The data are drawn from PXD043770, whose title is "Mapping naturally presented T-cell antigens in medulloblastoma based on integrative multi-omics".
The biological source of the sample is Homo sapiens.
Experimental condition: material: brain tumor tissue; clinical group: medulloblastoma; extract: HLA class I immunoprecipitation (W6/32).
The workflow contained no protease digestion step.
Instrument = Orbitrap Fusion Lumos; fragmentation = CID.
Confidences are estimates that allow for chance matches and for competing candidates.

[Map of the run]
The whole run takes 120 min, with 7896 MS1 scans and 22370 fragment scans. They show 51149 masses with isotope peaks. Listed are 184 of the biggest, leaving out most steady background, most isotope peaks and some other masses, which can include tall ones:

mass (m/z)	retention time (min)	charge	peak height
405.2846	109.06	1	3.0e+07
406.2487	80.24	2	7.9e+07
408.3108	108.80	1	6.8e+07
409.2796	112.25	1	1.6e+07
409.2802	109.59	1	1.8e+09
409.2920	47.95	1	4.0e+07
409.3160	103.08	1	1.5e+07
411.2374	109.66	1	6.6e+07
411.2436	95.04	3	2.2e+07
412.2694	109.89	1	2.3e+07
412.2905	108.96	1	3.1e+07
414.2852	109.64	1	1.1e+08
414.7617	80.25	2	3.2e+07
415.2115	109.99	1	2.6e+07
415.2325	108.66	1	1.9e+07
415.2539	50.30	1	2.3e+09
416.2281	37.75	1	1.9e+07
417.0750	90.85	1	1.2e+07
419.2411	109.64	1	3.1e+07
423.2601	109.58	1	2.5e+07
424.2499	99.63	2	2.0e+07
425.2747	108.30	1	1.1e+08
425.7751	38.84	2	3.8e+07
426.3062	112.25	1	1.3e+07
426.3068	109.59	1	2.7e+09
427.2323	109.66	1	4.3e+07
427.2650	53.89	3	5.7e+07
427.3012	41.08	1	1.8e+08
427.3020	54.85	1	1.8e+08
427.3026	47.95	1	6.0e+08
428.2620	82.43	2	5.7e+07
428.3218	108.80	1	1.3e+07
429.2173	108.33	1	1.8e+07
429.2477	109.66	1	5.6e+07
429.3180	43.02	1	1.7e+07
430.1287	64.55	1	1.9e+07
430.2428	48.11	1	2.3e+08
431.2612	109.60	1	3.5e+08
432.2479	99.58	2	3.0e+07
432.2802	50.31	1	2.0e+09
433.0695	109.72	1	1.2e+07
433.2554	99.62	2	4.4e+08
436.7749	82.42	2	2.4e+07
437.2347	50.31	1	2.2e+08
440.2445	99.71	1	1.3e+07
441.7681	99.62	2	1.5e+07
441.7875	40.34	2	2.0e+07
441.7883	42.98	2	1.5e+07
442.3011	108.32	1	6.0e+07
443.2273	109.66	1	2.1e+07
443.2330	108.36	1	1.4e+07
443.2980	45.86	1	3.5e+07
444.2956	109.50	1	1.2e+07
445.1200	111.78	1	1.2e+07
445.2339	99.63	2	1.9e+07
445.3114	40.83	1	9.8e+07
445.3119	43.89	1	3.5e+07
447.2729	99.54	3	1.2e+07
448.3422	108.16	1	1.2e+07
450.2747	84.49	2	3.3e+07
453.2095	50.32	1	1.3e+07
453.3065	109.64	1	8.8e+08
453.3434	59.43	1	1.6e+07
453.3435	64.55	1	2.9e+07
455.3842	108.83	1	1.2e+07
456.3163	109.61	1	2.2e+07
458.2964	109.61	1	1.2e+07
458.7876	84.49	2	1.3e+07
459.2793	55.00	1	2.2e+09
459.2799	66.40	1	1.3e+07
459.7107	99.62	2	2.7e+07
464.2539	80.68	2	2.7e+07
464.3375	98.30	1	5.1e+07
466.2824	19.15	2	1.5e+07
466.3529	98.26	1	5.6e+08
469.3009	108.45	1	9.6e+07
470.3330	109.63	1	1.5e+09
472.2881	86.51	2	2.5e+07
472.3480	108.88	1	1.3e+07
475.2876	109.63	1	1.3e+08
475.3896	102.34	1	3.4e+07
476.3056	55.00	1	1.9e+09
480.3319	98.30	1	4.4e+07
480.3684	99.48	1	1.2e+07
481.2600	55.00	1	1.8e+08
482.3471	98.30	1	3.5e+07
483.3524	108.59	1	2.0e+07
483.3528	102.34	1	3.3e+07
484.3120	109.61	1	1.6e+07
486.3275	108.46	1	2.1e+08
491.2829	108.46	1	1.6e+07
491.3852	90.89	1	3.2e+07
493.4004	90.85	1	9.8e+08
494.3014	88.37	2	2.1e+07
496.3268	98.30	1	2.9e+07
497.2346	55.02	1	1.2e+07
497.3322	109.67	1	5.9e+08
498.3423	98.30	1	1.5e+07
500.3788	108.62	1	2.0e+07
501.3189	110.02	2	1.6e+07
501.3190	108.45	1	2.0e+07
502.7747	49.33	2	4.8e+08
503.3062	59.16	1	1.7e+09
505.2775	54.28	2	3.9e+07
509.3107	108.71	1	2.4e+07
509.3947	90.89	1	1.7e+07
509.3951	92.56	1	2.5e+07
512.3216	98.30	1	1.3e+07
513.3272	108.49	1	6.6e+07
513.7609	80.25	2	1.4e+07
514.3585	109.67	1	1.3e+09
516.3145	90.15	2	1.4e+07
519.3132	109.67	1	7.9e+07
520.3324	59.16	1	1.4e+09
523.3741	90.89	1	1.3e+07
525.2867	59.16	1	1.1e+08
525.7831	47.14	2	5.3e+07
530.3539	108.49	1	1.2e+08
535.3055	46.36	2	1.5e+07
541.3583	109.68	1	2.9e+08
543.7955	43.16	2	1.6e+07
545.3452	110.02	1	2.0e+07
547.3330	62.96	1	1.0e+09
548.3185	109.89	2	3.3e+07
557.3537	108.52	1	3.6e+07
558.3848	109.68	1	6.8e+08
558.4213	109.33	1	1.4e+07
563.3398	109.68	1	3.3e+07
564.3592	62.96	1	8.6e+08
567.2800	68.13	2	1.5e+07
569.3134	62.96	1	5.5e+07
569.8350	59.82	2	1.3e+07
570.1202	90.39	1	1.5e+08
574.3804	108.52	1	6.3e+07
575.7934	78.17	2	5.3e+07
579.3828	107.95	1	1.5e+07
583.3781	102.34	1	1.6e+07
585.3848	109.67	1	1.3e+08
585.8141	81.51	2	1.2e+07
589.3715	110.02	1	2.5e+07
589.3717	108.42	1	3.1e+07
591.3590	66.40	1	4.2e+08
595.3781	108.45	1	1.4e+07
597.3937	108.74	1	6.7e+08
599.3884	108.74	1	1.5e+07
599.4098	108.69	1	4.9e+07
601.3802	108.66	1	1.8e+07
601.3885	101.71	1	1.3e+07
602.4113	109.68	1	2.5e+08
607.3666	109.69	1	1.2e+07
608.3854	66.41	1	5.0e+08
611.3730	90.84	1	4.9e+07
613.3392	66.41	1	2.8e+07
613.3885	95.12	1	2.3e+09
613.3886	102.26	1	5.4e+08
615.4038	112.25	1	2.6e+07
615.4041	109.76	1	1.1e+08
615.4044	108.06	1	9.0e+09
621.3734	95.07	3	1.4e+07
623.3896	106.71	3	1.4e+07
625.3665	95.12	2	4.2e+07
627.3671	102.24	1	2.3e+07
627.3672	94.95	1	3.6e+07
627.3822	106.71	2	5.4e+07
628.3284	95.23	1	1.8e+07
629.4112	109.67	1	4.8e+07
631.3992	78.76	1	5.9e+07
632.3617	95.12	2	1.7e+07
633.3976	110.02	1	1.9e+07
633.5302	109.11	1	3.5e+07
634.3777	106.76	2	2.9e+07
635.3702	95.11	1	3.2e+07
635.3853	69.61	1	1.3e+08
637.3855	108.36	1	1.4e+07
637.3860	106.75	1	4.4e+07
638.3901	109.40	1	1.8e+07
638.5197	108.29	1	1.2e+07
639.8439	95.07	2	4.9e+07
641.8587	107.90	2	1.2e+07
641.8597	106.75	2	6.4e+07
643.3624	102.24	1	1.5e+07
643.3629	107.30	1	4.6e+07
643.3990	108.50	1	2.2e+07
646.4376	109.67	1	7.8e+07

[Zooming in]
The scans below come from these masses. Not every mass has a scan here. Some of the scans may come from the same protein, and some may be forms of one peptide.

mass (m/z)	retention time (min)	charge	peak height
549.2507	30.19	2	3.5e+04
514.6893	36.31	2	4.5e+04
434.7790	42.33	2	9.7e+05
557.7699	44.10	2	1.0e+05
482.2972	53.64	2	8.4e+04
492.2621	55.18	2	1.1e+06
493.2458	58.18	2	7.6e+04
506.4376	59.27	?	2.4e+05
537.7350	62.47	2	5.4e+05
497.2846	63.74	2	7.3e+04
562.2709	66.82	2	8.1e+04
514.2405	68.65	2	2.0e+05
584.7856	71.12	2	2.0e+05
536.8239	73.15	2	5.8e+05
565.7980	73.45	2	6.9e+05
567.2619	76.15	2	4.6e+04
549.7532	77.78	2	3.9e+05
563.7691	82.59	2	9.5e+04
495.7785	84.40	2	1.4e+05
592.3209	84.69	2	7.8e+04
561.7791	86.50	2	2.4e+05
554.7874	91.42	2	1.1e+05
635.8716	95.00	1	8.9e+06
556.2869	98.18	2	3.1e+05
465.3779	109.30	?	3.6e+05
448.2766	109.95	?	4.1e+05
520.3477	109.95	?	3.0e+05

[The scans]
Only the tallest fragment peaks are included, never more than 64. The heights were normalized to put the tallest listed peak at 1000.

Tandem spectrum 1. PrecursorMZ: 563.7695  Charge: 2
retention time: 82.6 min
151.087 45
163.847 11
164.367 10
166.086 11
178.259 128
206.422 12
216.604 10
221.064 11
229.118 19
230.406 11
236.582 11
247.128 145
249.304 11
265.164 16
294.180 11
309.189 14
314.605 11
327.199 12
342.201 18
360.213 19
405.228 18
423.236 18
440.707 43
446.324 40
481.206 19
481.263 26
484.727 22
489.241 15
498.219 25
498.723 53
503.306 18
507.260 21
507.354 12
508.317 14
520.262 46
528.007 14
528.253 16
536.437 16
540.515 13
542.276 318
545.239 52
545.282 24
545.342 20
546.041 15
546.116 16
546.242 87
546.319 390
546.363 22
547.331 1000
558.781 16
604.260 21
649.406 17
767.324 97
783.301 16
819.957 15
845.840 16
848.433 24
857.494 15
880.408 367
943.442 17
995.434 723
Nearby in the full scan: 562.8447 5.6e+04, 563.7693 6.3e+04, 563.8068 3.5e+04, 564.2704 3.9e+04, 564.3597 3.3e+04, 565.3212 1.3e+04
Leading candidate: YPVEDYLDL
P(correct): 0.99
Other contenders: none
Labelled peaks:
y2 247.128
y3 360.213
b5 604.260
b6 767.324
b7 880.408
b8 995.434
y2-H2O 229.118
y3-H2O 342.201

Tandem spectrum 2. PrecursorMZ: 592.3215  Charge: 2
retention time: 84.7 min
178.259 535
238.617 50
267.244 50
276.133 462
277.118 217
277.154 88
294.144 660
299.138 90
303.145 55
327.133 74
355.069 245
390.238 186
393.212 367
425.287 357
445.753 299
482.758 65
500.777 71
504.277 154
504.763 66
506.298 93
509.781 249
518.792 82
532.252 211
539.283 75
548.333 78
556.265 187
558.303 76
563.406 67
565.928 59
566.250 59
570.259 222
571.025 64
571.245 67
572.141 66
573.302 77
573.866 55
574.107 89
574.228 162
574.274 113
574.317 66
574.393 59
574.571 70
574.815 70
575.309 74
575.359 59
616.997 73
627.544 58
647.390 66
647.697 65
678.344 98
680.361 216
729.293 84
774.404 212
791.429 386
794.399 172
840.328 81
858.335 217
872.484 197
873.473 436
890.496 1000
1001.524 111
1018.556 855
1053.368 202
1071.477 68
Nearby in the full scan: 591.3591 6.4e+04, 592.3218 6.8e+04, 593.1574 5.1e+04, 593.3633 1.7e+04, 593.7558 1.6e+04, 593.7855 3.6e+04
Leading candidate: IYLNSSLVQF
P(correct): 0.99
Other contenders: none
Labelled peaks:
y2 294.144
y3 393.212
y4 506.298
y6 680.361
y7 794.399
b2 277.154
b3 390.238
b4 504.277
b6 678.344
b7 791.429
b8 890.496
b9 1018.556
y2-H2O 276.133
y2-NH3 277.118
b5-H2O 573.302
b7-NH3 774.404
b8-H2O 872.484
b8-NH3 873.473
b9-NH3 1001.524

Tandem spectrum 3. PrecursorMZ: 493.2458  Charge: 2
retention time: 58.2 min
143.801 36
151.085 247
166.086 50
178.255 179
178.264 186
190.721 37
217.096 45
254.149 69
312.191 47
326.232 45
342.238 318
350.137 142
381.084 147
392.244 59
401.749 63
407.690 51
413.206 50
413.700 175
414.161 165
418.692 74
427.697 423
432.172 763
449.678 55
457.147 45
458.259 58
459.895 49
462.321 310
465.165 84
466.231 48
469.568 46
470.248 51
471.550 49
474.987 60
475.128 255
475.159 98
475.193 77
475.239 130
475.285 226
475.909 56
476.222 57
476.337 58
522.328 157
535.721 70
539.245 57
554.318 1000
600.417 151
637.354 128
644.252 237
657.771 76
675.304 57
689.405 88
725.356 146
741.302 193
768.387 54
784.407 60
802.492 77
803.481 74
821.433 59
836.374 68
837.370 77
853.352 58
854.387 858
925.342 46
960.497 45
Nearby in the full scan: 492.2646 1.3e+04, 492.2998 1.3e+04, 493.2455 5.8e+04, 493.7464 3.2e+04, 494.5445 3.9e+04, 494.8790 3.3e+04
Leading candidate: NSTEPDPLL
P(correct): 0.95
Other contenders: none
Labelled peaks:
y3 342.238
y5 554.318
y7 784.407
b4 432.172
b6 644.252
b7 741.302
b8 854.387
b4-H2O 414.161
b8-H2O 836.374

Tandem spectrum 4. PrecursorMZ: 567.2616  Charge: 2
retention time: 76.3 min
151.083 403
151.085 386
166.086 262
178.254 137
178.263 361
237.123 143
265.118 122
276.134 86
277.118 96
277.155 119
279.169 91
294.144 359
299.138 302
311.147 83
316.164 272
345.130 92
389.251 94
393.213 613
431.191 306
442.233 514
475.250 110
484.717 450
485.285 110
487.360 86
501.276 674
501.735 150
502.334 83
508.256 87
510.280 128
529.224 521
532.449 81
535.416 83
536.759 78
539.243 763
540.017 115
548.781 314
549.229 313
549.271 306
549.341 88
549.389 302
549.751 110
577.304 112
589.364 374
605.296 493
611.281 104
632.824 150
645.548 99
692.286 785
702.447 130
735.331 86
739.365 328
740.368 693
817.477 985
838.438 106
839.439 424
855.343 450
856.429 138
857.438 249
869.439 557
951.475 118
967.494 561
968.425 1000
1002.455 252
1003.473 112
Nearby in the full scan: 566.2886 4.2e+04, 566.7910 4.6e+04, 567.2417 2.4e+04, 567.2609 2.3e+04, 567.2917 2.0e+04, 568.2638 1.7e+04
Leading candidate: SQPSEYYLF
P(correct): 0.90
Other contenders: none
Labelled peaks:
y1 166.086
y2 279.169
y3 442.233
y4 605.296
b5 529.224
b6 692.286
b7 855.343
b8 968.425
Another precursor seems to contribute: IYPTTYVQF, charge 2, m/z 566.29; its peaks: b2 277.155, y2 294.144, y3 393.213, b4 475.250, b6 739.365, b7 838.438

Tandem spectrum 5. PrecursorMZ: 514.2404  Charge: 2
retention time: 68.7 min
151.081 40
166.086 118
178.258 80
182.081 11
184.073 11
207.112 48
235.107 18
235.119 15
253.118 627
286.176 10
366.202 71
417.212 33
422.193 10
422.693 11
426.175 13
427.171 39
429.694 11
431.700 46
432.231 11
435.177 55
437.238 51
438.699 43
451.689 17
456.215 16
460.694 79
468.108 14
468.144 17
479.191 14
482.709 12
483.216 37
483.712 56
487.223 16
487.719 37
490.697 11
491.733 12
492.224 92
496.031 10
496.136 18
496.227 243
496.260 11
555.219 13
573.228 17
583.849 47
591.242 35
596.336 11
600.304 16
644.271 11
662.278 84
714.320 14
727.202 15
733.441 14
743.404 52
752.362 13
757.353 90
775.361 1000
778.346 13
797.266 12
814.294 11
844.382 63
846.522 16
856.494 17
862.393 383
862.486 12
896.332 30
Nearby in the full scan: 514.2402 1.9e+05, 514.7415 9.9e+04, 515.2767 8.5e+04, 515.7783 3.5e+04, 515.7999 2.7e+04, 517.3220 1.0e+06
Leading candidate: EPNSYAISF
P(correct): 0.99
Other contenders: none
Labelled peaks:
y1 166.086
y2 253.118
y3 366.202
y4 437.238
y5 600.304
b5 591.242
b6 662.278
b7 775.361
b8 862.393
y2-H2O 235.107
b5-H2O 573.228
b6-H2O 644.271
b7-H2O 757.353
b8-H2O 844.382
Another precursor seems to contribute: TALFVEHVL, charge 2, m/z 514.79; its peaks: b3 286.176, y5 596.336, y6 743.404, y7 856.494

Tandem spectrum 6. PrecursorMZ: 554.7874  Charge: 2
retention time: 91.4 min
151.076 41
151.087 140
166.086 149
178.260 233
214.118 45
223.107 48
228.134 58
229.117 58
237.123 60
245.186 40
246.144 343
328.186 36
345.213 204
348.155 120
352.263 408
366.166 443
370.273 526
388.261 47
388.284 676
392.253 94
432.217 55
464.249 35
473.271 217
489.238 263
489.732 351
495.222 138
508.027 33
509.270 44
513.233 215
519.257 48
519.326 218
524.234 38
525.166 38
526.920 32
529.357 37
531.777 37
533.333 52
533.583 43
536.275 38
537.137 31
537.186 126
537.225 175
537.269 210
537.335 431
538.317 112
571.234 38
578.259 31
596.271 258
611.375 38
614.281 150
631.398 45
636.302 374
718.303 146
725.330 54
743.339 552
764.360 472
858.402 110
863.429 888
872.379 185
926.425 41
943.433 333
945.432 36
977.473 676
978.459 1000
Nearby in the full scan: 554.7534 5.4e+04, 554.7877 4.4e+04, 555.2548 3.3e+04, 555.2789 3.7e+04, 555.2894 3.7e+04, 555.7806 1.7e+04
Leading candidate: YPDLFQVNL
P(correct): 0.99
Other contenders: none
Labelled peaks:
y2 246.144
y3 345.213
y4 473.271
b4 489.238
b5 636.302
b6 764.360
b7 863.429
b8 977.473
y2-H2O 228.134
y2-NH3 229.117
y3-NH3 328.186
a3 348.155
Another precursor seems to contribute: SYPFTFEAF, charge 2, m/z 554.75; its peaks: y1 166.086, y2 237.123, y3 366.166, b4 495.222, y4 513.233, b5 596.271, y5 614.281, b6 743.339, y7 858.402, b7 872.379

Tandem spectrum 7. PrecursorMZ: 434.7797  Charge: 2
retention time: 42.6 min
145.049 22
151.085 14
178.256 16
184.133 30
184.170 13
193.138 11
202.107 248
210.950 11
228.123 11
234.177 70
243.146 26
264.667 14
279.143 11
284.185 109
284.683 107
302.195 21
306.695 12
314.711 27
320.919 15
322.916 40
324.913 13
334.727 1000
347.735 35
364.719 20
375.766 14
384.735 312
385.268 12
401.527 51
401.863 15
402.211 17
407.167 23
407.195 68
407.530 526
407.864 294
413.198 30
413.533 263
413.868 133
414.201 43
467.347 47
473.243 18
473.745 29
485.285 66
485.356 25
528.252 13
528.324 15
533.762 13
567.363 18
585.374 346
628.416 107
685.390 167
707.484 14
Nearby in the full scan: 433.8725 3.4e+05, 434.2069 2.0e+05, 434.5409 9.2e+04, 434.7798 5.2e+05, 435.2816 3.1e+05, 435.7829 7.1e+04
Leading candidate: no reliable match

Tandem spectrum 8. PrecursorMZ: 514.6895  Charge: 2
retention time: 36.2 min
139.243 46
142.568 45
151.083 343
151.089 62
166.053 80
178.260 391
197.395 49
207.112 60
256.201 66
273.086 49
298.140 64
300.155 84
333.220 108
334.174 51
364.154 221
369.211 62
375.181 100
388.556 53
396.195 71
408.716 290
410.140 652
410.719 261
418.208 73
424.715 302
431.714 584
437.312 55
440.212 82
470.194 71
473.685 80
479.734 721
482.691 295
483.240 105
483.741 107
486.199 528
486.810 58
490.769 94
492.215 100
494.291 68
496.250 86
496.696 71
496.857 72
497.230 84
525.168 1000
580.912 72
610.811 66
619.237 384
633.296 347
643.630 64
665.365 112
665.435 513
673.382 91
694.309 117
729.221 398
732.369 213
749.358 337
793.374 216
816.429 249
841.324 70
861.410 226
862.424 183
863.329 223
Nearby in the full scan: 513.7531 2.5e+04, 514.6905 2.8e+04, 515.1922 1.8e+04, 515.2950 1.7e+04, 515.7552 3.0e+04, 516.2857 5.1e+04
Leading candidate: no reliable match
Some peaks fit a peptide that may have been co-isolated: APEVSQHVY, charge 2, m/z 515.25; its peaks: b3 298.140, y3 418.208, y5 633.296, y6 732.369, b7 749.358, y7 861.410

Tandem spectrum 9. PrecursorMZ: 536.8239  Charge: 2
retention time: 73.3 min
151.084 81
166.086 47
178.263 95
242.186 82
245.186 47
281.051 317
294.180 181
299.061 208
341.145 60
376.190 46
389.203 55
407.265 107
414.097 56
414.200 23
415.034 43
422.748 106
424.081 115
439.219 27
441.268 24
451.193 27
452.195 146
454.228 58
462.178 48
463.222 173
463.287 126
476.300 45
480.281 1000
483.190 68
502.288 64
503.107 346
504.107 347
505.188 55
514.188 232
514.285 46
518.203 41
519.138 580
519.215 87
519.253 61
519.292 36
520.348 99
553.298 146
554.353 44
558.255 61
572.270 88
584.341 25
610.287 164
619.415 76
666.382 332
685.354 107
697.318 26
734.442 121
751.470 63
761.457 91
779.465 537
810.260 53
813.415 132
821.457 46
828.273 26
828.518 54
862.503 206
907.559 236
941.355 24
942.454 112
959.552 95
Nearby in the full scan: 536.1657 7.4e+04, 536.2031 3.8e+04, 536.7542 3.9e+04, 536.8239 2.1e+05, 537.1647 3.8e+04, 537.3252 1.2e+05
Leading candidate: LPQDVILKF
P(correct): 0.99
Other contenders: none
Labelled peaks:
y1 166.086
y2 294.180
y3 407.265
y4 520.348
y5 619.415
y6 734.442
y7 862.503
y8 959.552
y8^2 480.281
b4 454.228
b5 553.298
b6 666.382
b7 779.465
b8 907.559
y7-H2O^2 422.748
b7-H2O 761.457
a7 751.470
internal-LK 242.186
internal-PQD 341.145
internal-DVIL 441.268

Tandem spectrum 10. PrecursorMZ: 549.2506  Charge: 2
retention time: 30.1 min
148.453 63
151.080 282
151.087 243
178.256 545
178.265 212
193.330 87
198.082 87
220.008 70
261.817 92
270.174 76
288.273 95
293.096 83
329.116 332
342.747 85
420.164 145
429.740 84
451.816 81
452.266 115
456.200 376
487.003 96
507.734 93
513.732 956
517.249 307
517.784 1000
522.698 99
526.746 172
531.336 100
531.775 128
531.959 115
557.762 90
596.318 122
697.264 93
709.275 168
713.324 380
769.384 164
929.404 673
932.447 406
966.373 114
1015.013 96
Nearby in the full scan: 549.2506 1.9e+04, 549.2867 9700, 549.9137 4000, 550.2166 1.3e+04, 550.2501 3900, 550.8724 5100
Leading candidate: APSEERVYM(ox)
P(correct): 0.99
Other contenders: none
Labelled peaks:
y2 329.116
y5 713.324
y7 929.404
y8^2 513.732
b7 769.384
b8 932.447
y7-H2O^2 456.200
b2-H2O 151.087
p-CH4SO^2 517.249

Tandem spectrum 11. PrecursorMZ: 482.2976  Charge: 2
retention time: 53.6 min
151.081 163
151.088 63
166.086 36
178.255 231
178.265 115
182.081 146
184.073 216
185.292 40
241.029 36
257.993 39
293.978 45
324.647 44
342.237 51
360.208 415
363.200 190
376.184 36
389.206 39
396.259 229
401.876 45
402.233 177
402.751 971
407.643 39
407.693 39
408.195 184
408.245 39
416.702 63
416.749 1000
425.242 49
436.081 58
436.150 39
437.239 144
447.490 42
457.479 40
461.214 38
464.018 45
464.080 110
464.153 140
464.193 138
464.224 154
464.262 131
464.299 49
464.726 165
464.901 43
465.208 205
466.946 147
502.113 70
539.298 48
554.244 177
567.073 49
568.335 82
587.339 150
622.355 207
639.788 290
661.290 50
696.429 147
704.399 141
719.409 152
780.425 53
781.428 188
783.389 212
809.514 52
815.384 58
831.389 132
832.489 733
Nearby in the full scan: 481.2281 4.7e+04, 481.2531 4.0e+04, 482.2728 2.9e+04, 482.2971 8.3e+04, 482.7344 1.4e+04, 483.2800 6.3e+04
Leading candidate: GPIKPEPIL
P(correct): 0.99
Other contenders: none
Labelled peaks:
y3 342.237
y5 568.335
y6 696.429
y7 809.514
b4 396.259
b6 622.355
b7 719.409
b7^2 360.208
b8 832.489
b8^2 416.749
internal-PEPI 437.239

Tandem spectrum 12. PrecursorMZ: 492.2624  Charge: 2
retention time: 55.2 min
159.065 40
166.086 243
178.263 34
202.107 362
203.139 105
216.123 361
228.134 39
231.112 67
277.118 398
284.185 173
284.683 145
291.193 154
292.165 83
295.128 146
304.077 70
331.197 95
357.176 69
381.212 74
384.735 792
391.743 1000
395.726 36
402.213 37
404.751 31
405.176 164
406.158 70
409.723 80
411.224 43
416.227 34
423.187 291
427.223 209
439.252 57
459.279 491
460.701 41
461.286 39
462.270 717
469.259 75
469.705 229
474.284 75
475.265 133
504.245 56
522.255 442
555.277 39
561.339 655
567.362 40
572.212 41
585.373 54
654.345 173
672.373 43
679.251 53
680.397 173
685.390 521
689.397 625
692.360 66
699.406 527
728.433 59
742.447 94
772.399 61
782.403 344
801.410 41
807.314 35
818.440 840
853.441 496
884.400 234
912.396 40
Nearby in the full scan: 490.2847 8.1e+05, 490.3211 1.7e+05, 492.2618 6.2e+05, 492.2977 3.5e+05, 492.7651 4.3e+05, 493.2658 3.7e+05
Leading candidate: KYGIVQEF
P(correct): 0.99
Other contenders: none
Labelled peaks:
y1 166.086
y2 295.128
y3 423.187
y4 522.255
y6 692.360
b2 292.165
b4 462.270
b5 561.339
b6 689.397
b7 818.440
b7^2 409.723
y2-H2O 277.118
y3-H2O 405.176
y3-NH3 406.158
y4-H2O 504.245
b6-NH3 672.373
b7-NH3 801.410
internal-VQE 357.176

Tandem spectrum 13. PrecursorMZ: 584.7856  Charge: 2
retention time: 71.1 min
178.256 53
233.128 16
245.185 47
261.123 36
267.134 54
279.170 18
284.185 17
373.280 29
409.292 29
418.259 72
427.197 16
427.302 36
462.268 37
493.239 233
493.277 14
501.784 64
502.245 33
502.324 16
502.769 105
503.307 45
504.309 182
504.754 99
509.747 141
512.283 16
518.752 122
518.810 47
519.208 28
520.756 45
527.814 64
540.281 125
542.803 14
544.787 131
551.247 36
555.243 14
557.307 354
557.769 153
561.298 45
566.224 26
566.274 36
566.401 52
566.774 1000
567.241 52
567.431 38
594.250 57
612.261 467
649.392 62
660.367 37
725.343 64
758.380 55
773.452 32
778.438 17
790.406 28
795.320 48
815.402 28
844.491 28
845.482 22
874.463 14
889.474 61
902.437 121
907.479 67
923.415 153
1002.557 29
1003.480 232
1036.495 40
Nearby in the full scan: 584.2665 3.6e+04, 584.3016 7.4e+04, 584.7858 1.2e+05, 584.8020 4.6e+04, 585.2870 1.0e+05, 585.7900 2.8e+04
Leading candidate: QPFAIGGSGSTF
P(correct): 0.99
Other contenders: none
Labelled peaks:
y2 267.134
y6 555.243
y7 612.261
y8 725.343
b5 557.307
b8 758.380
b9 815.402
b10 902.437
b11 1003.480
y7-H2O 594.250
b4-NH3 427.197
b5-NH3 540.281
Another precursor seems to contribute: YPEEFEKLL, charge 2, m/z 584.30; its peaks: y2 245.185, b2 261.123, y3 373.280, y4 502.324, b4 519.208, y5 649.392, y6 778.438, b6 795.320, y7 907.479, b7 923.415, b8 1036.495

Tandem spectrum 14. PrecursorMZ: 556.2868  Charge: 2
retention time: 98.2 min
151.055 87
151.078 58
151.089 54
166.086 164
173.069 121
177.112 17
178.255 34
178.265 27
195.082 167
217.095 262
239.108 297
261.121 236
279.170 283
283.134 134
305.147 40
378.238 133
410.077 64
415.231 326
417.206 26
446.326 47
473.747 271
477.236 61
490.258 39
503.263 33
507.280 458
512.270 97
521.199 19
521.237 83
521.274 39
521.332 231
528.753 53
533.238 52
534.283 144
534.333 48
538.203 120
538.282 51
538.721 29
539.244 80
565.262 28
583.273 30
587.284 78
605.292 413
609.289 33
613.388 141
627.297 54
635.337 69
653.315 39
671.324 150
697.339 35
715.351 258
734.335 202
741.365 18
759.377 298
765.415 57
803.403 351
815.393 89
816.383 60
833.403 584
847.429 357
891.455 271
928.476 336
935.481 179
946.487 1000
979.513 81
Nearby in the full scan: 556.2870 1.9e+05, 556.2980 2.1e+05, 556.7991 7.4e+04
Leading candidate: TFDLQEVLF
P(correct): 0.99
Other contenders: none
Labelled peaks:
y1 166.086
y2 279.170
y3 378.238
y4 507.280
y5 635.337
b4 477.236
b5 605.292
b6 734.335
b7 833.403
b8 946.487
b5-H2O 587.284
b7-H2O 815.393
b7-NH3 816.383
b8-H2O 928.476

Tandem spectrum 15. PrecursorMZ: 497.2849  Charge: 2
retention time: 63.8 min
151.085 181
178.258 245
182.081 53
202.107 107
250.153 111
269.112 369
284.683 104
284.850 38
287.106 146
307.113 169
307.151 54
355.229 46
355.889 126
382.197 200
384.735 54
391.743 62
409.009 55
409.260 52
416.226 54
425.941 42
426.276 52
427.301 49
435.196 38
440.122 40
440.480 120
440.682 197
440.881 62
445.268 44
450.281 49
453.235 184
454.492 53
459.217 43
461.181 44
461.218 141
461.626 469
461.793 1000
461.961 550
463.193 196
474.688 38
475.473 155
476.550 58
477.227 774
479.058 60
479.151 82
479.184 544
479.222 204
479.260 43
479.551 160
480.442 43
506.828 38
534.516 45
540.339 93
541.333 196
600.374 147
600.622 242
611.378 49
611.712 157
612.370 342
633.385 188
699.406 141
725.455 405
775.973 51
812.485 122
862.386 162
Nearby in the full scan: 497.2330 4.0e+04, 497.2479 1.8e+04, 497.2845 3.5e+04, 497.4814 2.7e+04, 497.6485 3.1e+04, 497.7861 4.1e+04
Leading candidate: IVTQVAISY
P(correct): 0.95
Other contenders: none
Labelled peaks:
y1 182.081
y2 269.112
y3 382.197
y4 453.235
b5 541.333
b6 612.370
b7 725.455
b8 812.485

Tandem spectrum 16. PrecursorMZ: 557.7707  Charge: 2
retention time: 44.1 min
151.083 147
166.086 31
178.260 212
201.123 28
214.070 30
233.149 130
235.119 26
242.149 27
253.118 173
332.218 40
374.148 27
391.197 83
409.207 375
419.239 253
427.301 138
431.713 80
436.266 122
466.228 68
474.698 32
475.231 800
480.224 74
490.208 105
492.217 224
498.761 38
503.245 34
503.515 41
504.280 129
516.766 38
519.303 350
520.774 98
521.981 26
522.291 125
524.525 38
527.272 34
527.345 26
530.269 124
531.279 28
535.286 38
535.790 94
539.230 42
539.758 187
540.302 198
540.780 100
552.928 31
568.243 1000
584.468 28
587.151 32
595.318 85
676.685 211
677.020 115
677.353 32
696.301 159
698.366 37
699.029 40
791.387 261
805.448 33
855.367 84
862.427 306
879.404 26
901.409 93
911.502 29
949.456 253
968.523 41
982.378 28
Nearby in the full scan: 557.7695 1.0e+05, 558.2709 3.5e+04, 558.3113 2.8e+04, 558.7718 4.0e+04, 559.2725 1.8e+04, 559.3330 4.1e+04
Leading candidate: RYVQPM(ox)ASF
P(correct): 0.99
Other contenders: none
Labelled peaks:
y1 166.086
y2 253.118
y5 568.243
y6 696.301
b3 419.239
b6 791.387
b7 862.427
b7^2 431.713
b8 949.456
b8^2 475.231
b4-NH3 530.269
b8-H2O^2 466.228
internal-YVQ 391.197

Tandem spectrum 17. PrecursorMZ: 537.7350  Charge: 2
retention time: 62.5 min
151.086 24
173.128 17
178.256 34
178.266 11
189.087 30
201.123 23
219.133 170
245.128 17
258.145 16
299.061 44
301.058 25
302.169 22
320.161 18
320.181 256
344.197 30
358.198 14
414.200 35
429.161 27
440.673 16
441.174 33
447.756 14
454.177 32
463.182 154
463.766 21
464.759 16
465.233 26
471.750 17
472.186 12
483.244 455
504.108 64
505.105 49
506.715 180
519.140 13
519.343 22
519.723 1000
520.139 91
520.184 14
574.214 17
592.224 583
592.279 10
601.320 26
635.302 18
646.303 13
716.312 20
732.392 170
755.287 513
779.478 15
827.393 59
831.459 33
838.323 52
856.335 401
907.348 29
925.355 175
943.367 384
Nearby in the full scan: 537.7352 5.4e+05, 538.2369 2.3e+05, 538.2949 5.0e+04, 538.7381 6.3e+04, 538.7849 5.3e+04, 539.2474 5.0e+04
Leading candidate: SPEDYYTSL
P(correct): 0.99
Other contenders: none
Labelled peaks:
y2 219.133
y3 320.181
y4 483.244
y5 646.303
b4 429.161
b5 592.224
b6 755.287
b7 856.335
b8 943.367
y2-H2O 201.123
y3-H2O 302.169
y4-H2O 465.233
b5-H2O 574.214
b7-H2O 838.323
b8-H2O 925.355
internal-TS 189.087
Another precursor seems to contribute: FPVPKPIDY, charge 2, m/z 538.30; its peaks: b2 245.128, b3 344.197, y6 732.392, b7 779.478, y7 831.459

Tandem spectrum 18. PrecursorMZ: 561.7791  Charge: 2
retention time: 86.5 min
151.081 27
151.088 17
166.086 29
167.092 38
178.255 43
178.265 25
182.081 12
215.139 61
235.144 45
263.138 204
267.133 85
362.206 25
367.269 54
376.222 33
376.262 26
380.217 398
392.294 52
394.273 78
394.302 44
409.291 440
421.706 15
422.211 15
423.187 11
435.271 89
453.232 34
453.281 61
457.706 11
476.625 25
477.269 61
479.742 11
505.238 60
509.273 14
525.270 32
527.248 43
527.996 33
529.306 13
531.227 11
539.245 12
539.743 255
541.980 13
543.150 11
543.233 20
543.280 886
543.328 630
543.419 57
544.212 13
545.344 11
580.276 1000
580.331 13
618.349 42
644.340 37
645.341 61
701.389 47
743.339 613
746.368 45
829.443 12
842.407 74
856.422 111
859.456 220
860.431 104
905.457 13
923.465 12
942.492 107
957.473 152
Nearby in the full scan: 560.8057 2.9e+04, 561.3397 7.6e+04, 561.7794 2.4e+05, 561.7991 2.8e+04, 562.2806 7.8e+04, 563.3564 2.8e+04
Leading candidate: VYPGYYLTF
P(correct): 0.99
Other contenders: none
Labelled peaks:
y1 166.086
y2 267.133
y3 380.217
y4 543.280
b2 263.138
b5 580.276
b6 743.339
b7 856.422
b8 957.473
y3-H2O 362.206
y4-H2O 525.270
y7-H2O 842.407
a2 235.144
internal-LT 215.139

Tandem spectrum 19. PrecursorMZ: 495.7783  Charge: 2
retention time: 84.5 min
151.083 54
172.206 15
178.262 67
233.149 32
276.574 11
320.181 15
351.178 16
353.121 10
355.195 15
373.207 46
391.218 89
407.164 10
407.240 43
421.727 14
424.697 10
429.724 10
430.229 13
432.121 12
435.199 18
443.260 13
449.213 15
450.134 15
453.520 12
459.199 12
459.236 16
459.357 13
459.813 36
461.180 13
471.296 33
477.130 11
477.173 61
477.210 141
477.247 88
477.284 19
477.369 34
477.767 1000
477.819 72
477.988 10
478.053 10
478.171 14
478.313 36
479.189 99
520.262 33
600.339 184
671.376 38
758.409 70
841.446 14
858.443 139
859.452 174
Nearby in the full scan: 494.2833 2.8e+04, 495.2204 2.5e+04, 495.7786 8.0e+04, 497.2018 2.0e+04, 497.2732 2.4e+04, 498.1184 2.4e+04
Leading candidate: LPFLEASTL
P(correct): 0.99
Other contenders: none
Labelled peaks:
y2 233.149
y3 320.181
y4 391.218
y5 520.262
b4 471.296
b5 600.339
b6 671.376
b7 758.409
b8 859.452
y4-H2O 373.207
b8-H2O 841.446

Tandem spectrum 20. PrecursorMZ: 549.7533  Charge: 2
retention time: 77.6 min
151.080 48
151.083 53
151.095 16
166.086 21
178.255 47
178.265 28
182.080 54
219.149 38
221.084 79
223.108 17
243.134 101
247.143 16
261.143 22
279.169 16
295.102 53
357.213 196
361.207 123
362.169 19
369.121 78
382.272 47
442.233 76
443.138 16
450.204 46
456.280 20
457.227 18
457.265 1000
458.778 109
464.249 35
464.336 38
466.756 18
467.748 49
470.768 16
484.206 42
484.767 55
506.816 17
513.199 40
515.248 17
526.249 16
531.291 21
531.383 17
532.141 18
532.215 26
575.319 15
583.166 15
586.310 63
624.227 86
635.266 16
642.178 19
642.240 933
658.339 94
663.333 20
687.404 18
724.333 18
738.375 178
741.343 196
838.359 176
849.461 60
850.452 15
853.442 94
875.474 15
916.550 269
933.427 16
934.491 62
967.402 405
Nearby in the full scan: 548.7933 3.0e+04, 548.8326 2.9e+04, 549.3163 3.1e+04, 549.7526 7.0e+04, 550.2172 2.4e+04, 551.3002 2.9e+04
Leading candidate: SYFDEPVEL
P(correct): 0.99
Other contenders: none
Labelled peaks:
y2 261.143
y4 457.265
y5 586.310
b4 513.199
b5 642.240
b7 838.359
b8 967.402
y2-H2O 243.134
b5-H2O 624.227
a2 223.108

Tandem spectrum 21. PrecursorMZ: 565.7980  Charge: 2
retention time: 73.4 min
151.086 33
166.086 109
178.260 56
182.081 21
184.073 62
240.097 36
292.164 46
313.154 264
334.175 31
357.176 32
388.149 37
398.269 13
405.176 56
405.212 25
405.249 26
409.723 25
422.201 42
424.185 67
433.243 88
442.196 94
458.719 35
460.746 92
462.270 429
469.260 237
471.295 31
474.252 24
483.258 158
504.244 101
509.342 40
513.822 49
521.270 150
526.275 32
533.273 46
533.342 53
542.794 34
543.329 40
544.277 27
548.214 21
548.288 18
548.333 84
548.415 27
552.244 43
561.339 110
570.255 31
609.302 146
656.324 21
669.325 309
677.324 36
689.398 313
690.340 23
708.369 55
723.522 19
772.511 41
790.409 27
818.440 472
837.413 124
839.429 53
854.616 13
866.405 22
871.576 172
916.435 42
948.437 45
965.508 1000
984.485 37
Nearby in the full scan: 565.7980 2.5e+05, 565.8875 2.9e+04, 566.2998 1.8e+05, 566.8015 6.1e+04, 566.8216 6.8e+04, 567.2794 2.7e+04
Compared with scan 12, this peptide measures about 147.07 Da heavier. The peaks in common include that scan's b2, b4, b5, b6, b7, b7^2 and y1. Shifted by that mass: that scan's y2 to 442.196 (y3 here), y3 to 570.255 (y4 here), y4 to 669.325 (y5 here), y6 to 839.429 (y7 here).
Leading candidate: KYGIVQEFF
P(correct): 0.99
Other contenders: none
Labelled peaks:
y1 166.086
y2 313.154
y3 442.196
y4 570.255
y5 669.325
y7 839.429
b2 292.164
b4 462.270
b5 561.339
b6 689.398
b7 818.440
b7^2 409.723
b8 965.508
b8^2 483.258
y3-H2O 424.185
y4-H2O 552.244
y8-H2O 984.485
b5-H2O 543.329
b8-H2O^2 474.252
a5 533.342
internal-YGI 334.175
internal-VQE 357.176
internal-QEF 405.176
internal-YGIV 433.243
internal-VQEF 504.244

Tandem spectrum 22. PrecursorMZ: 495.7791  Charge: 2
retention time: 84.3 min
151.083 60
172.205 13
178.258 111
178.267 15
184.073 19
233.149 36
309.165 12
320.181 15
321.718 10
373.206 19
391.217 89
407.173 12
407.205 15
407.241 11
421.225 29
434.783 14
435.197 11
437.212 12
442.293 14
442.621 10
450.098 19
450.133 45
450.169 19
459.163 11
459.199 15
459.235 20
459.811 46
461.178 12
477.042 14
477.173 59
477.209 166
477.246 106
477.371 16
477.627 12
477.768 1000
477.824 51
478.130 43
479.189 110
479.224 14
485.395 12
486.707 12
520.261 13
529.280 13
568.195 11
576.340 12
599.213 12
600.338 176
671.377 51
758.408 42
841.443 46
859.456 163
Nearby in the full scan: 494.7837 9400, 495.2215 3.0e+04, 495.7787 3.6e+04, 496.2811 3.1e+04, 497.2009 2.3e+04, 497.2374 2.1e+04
Same precursor as scan 19 and at about the same time. Shared peaks include scan 19's b5, b6, b7, b8, y2, y3, y4 and y5.
Leading candidate: LPFLEASTL
P(correct): 0.99
Other contenders: none
Labelled peaks:
y2 233.149
y3 320.181
y4 391.217
y5 520.261
b5 600.338
b6 671.377
b7 758.408
b8 859.456
y4-H2O 373.206
b8-H2O 841.443

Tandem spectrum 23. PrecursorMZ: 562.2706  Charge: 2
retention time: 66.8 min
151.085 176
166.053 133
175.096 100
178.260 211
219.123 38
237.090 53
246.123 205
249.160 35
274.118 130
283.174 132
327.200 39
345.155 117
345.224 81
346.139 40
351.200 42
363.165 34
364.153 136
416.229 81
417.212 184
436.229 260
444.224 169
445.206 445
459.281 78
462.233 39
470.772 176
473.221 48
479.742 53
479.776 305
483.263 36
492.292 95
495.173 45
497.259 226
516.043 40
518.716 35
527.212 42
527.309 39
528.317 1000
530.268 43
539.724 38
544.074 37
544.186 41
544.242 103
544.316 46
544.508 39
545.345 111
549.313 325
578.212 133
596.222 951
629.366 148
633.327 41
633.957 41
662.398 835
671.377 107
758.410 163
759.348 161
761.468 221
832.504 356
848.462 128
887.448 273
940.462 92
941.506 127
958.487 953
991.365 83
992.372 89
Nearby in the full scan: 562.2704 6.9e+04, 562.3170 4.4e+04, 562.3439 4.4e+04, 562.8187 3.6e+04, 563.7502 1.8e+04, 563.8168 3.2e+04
Leading candidate: IPFGITEEAM(ox)
P(correct): 0.99
Other contenders: none
Labelled peaks:
y1 166.053
y2 237.090
y4 495.173
y5 596.222
b5 528.317
b6 629.366
b7 758.410
b8 887.448
b9 958.487
y5-H2O 578.212
p-CH4SO^2 530.268
internal-ITEE 473.221

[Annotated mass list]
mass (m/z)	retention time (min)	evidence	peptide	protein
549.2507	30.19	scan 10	APSEERVYM(ox)	ATP6AP2
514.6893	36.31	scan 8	unlabelled	-
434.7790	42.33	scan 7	unlabelled	-
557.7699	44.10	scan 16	RYVQPM(ox)ASF	SUPT6H
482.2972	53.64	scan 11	GPIKPEPIL	CHD8
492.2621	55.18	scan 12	KYGIVQEF	MTCL2
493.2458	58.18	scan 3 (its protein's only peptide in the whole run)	NSTEPDPLL	PPP6R3 (rests on one peptide)
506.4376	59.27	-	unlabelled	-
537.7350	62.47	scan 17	SPEDYYTSL	EPAS1
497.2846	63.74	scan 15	IVTQVAISY	MBOAT2
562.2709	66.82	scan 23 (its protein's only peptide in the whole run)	IPFGITEEAM(ox)	U2AF2 (rests on one peptide)
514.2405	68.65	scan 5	EPNSYAISF	PLCG1
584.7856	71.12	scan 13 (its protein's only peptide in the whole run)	QPFAIGGSGSTF	PSMB9 (rests on one peptide)
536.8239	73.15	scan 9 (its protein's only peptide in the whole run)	LPQDVILKF	DDX27 (rests on one peptide)
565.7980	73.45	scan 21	KYGIVQEFF	MTCL2
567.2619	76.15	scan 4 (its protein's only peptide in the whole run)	SQPSEYYLF	RUSC2 (rests on one peptide)
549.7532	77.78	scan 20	SYFDEPVEL	ARFGAP3
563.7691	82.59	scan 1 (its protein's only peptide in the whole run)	YPVEDYLDL	CHST15 (rests on one peptide)
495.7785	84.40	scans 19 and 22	LPFLEASTL	PLCG1
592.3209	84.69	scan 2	IYLNSSLVQF	PIK3C2A
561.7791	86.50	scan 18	VYPGYYLTF	MBOAT2
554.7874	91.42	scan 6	YPDLFQVNL	GAK
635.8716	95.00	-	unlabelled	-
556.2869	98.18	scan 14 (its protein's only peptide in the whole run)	TFDLQEVLF	HHATL (rests on one peptide)
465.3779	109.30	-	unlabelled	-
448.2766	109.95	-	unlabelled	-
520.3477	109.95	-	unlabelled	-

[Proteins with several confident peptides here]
- Scans 5, 19 and 22: 2 peptides of 1-phosphatidylinositol 4,5-bisphosphate phosphodiesterase gamma-1 (PLCG1, P19174). These scans cover residues 230-238 and 698-706 of its 1290 residues.
- Scans 12 and 21: 2 peptides of Microtubule cross-linking factor 2 (MTCL2, O94964). These scans cover residues 1524-1532 of its 1661 residues.
- Scans 15 and 18: 2 peptides of Membrane-bound glycerophospholipid O-acyltransferase 2 (MBOAT2, Q6ZWT7). These scans cover residues 375-383 and 420-428 of its 520 residues.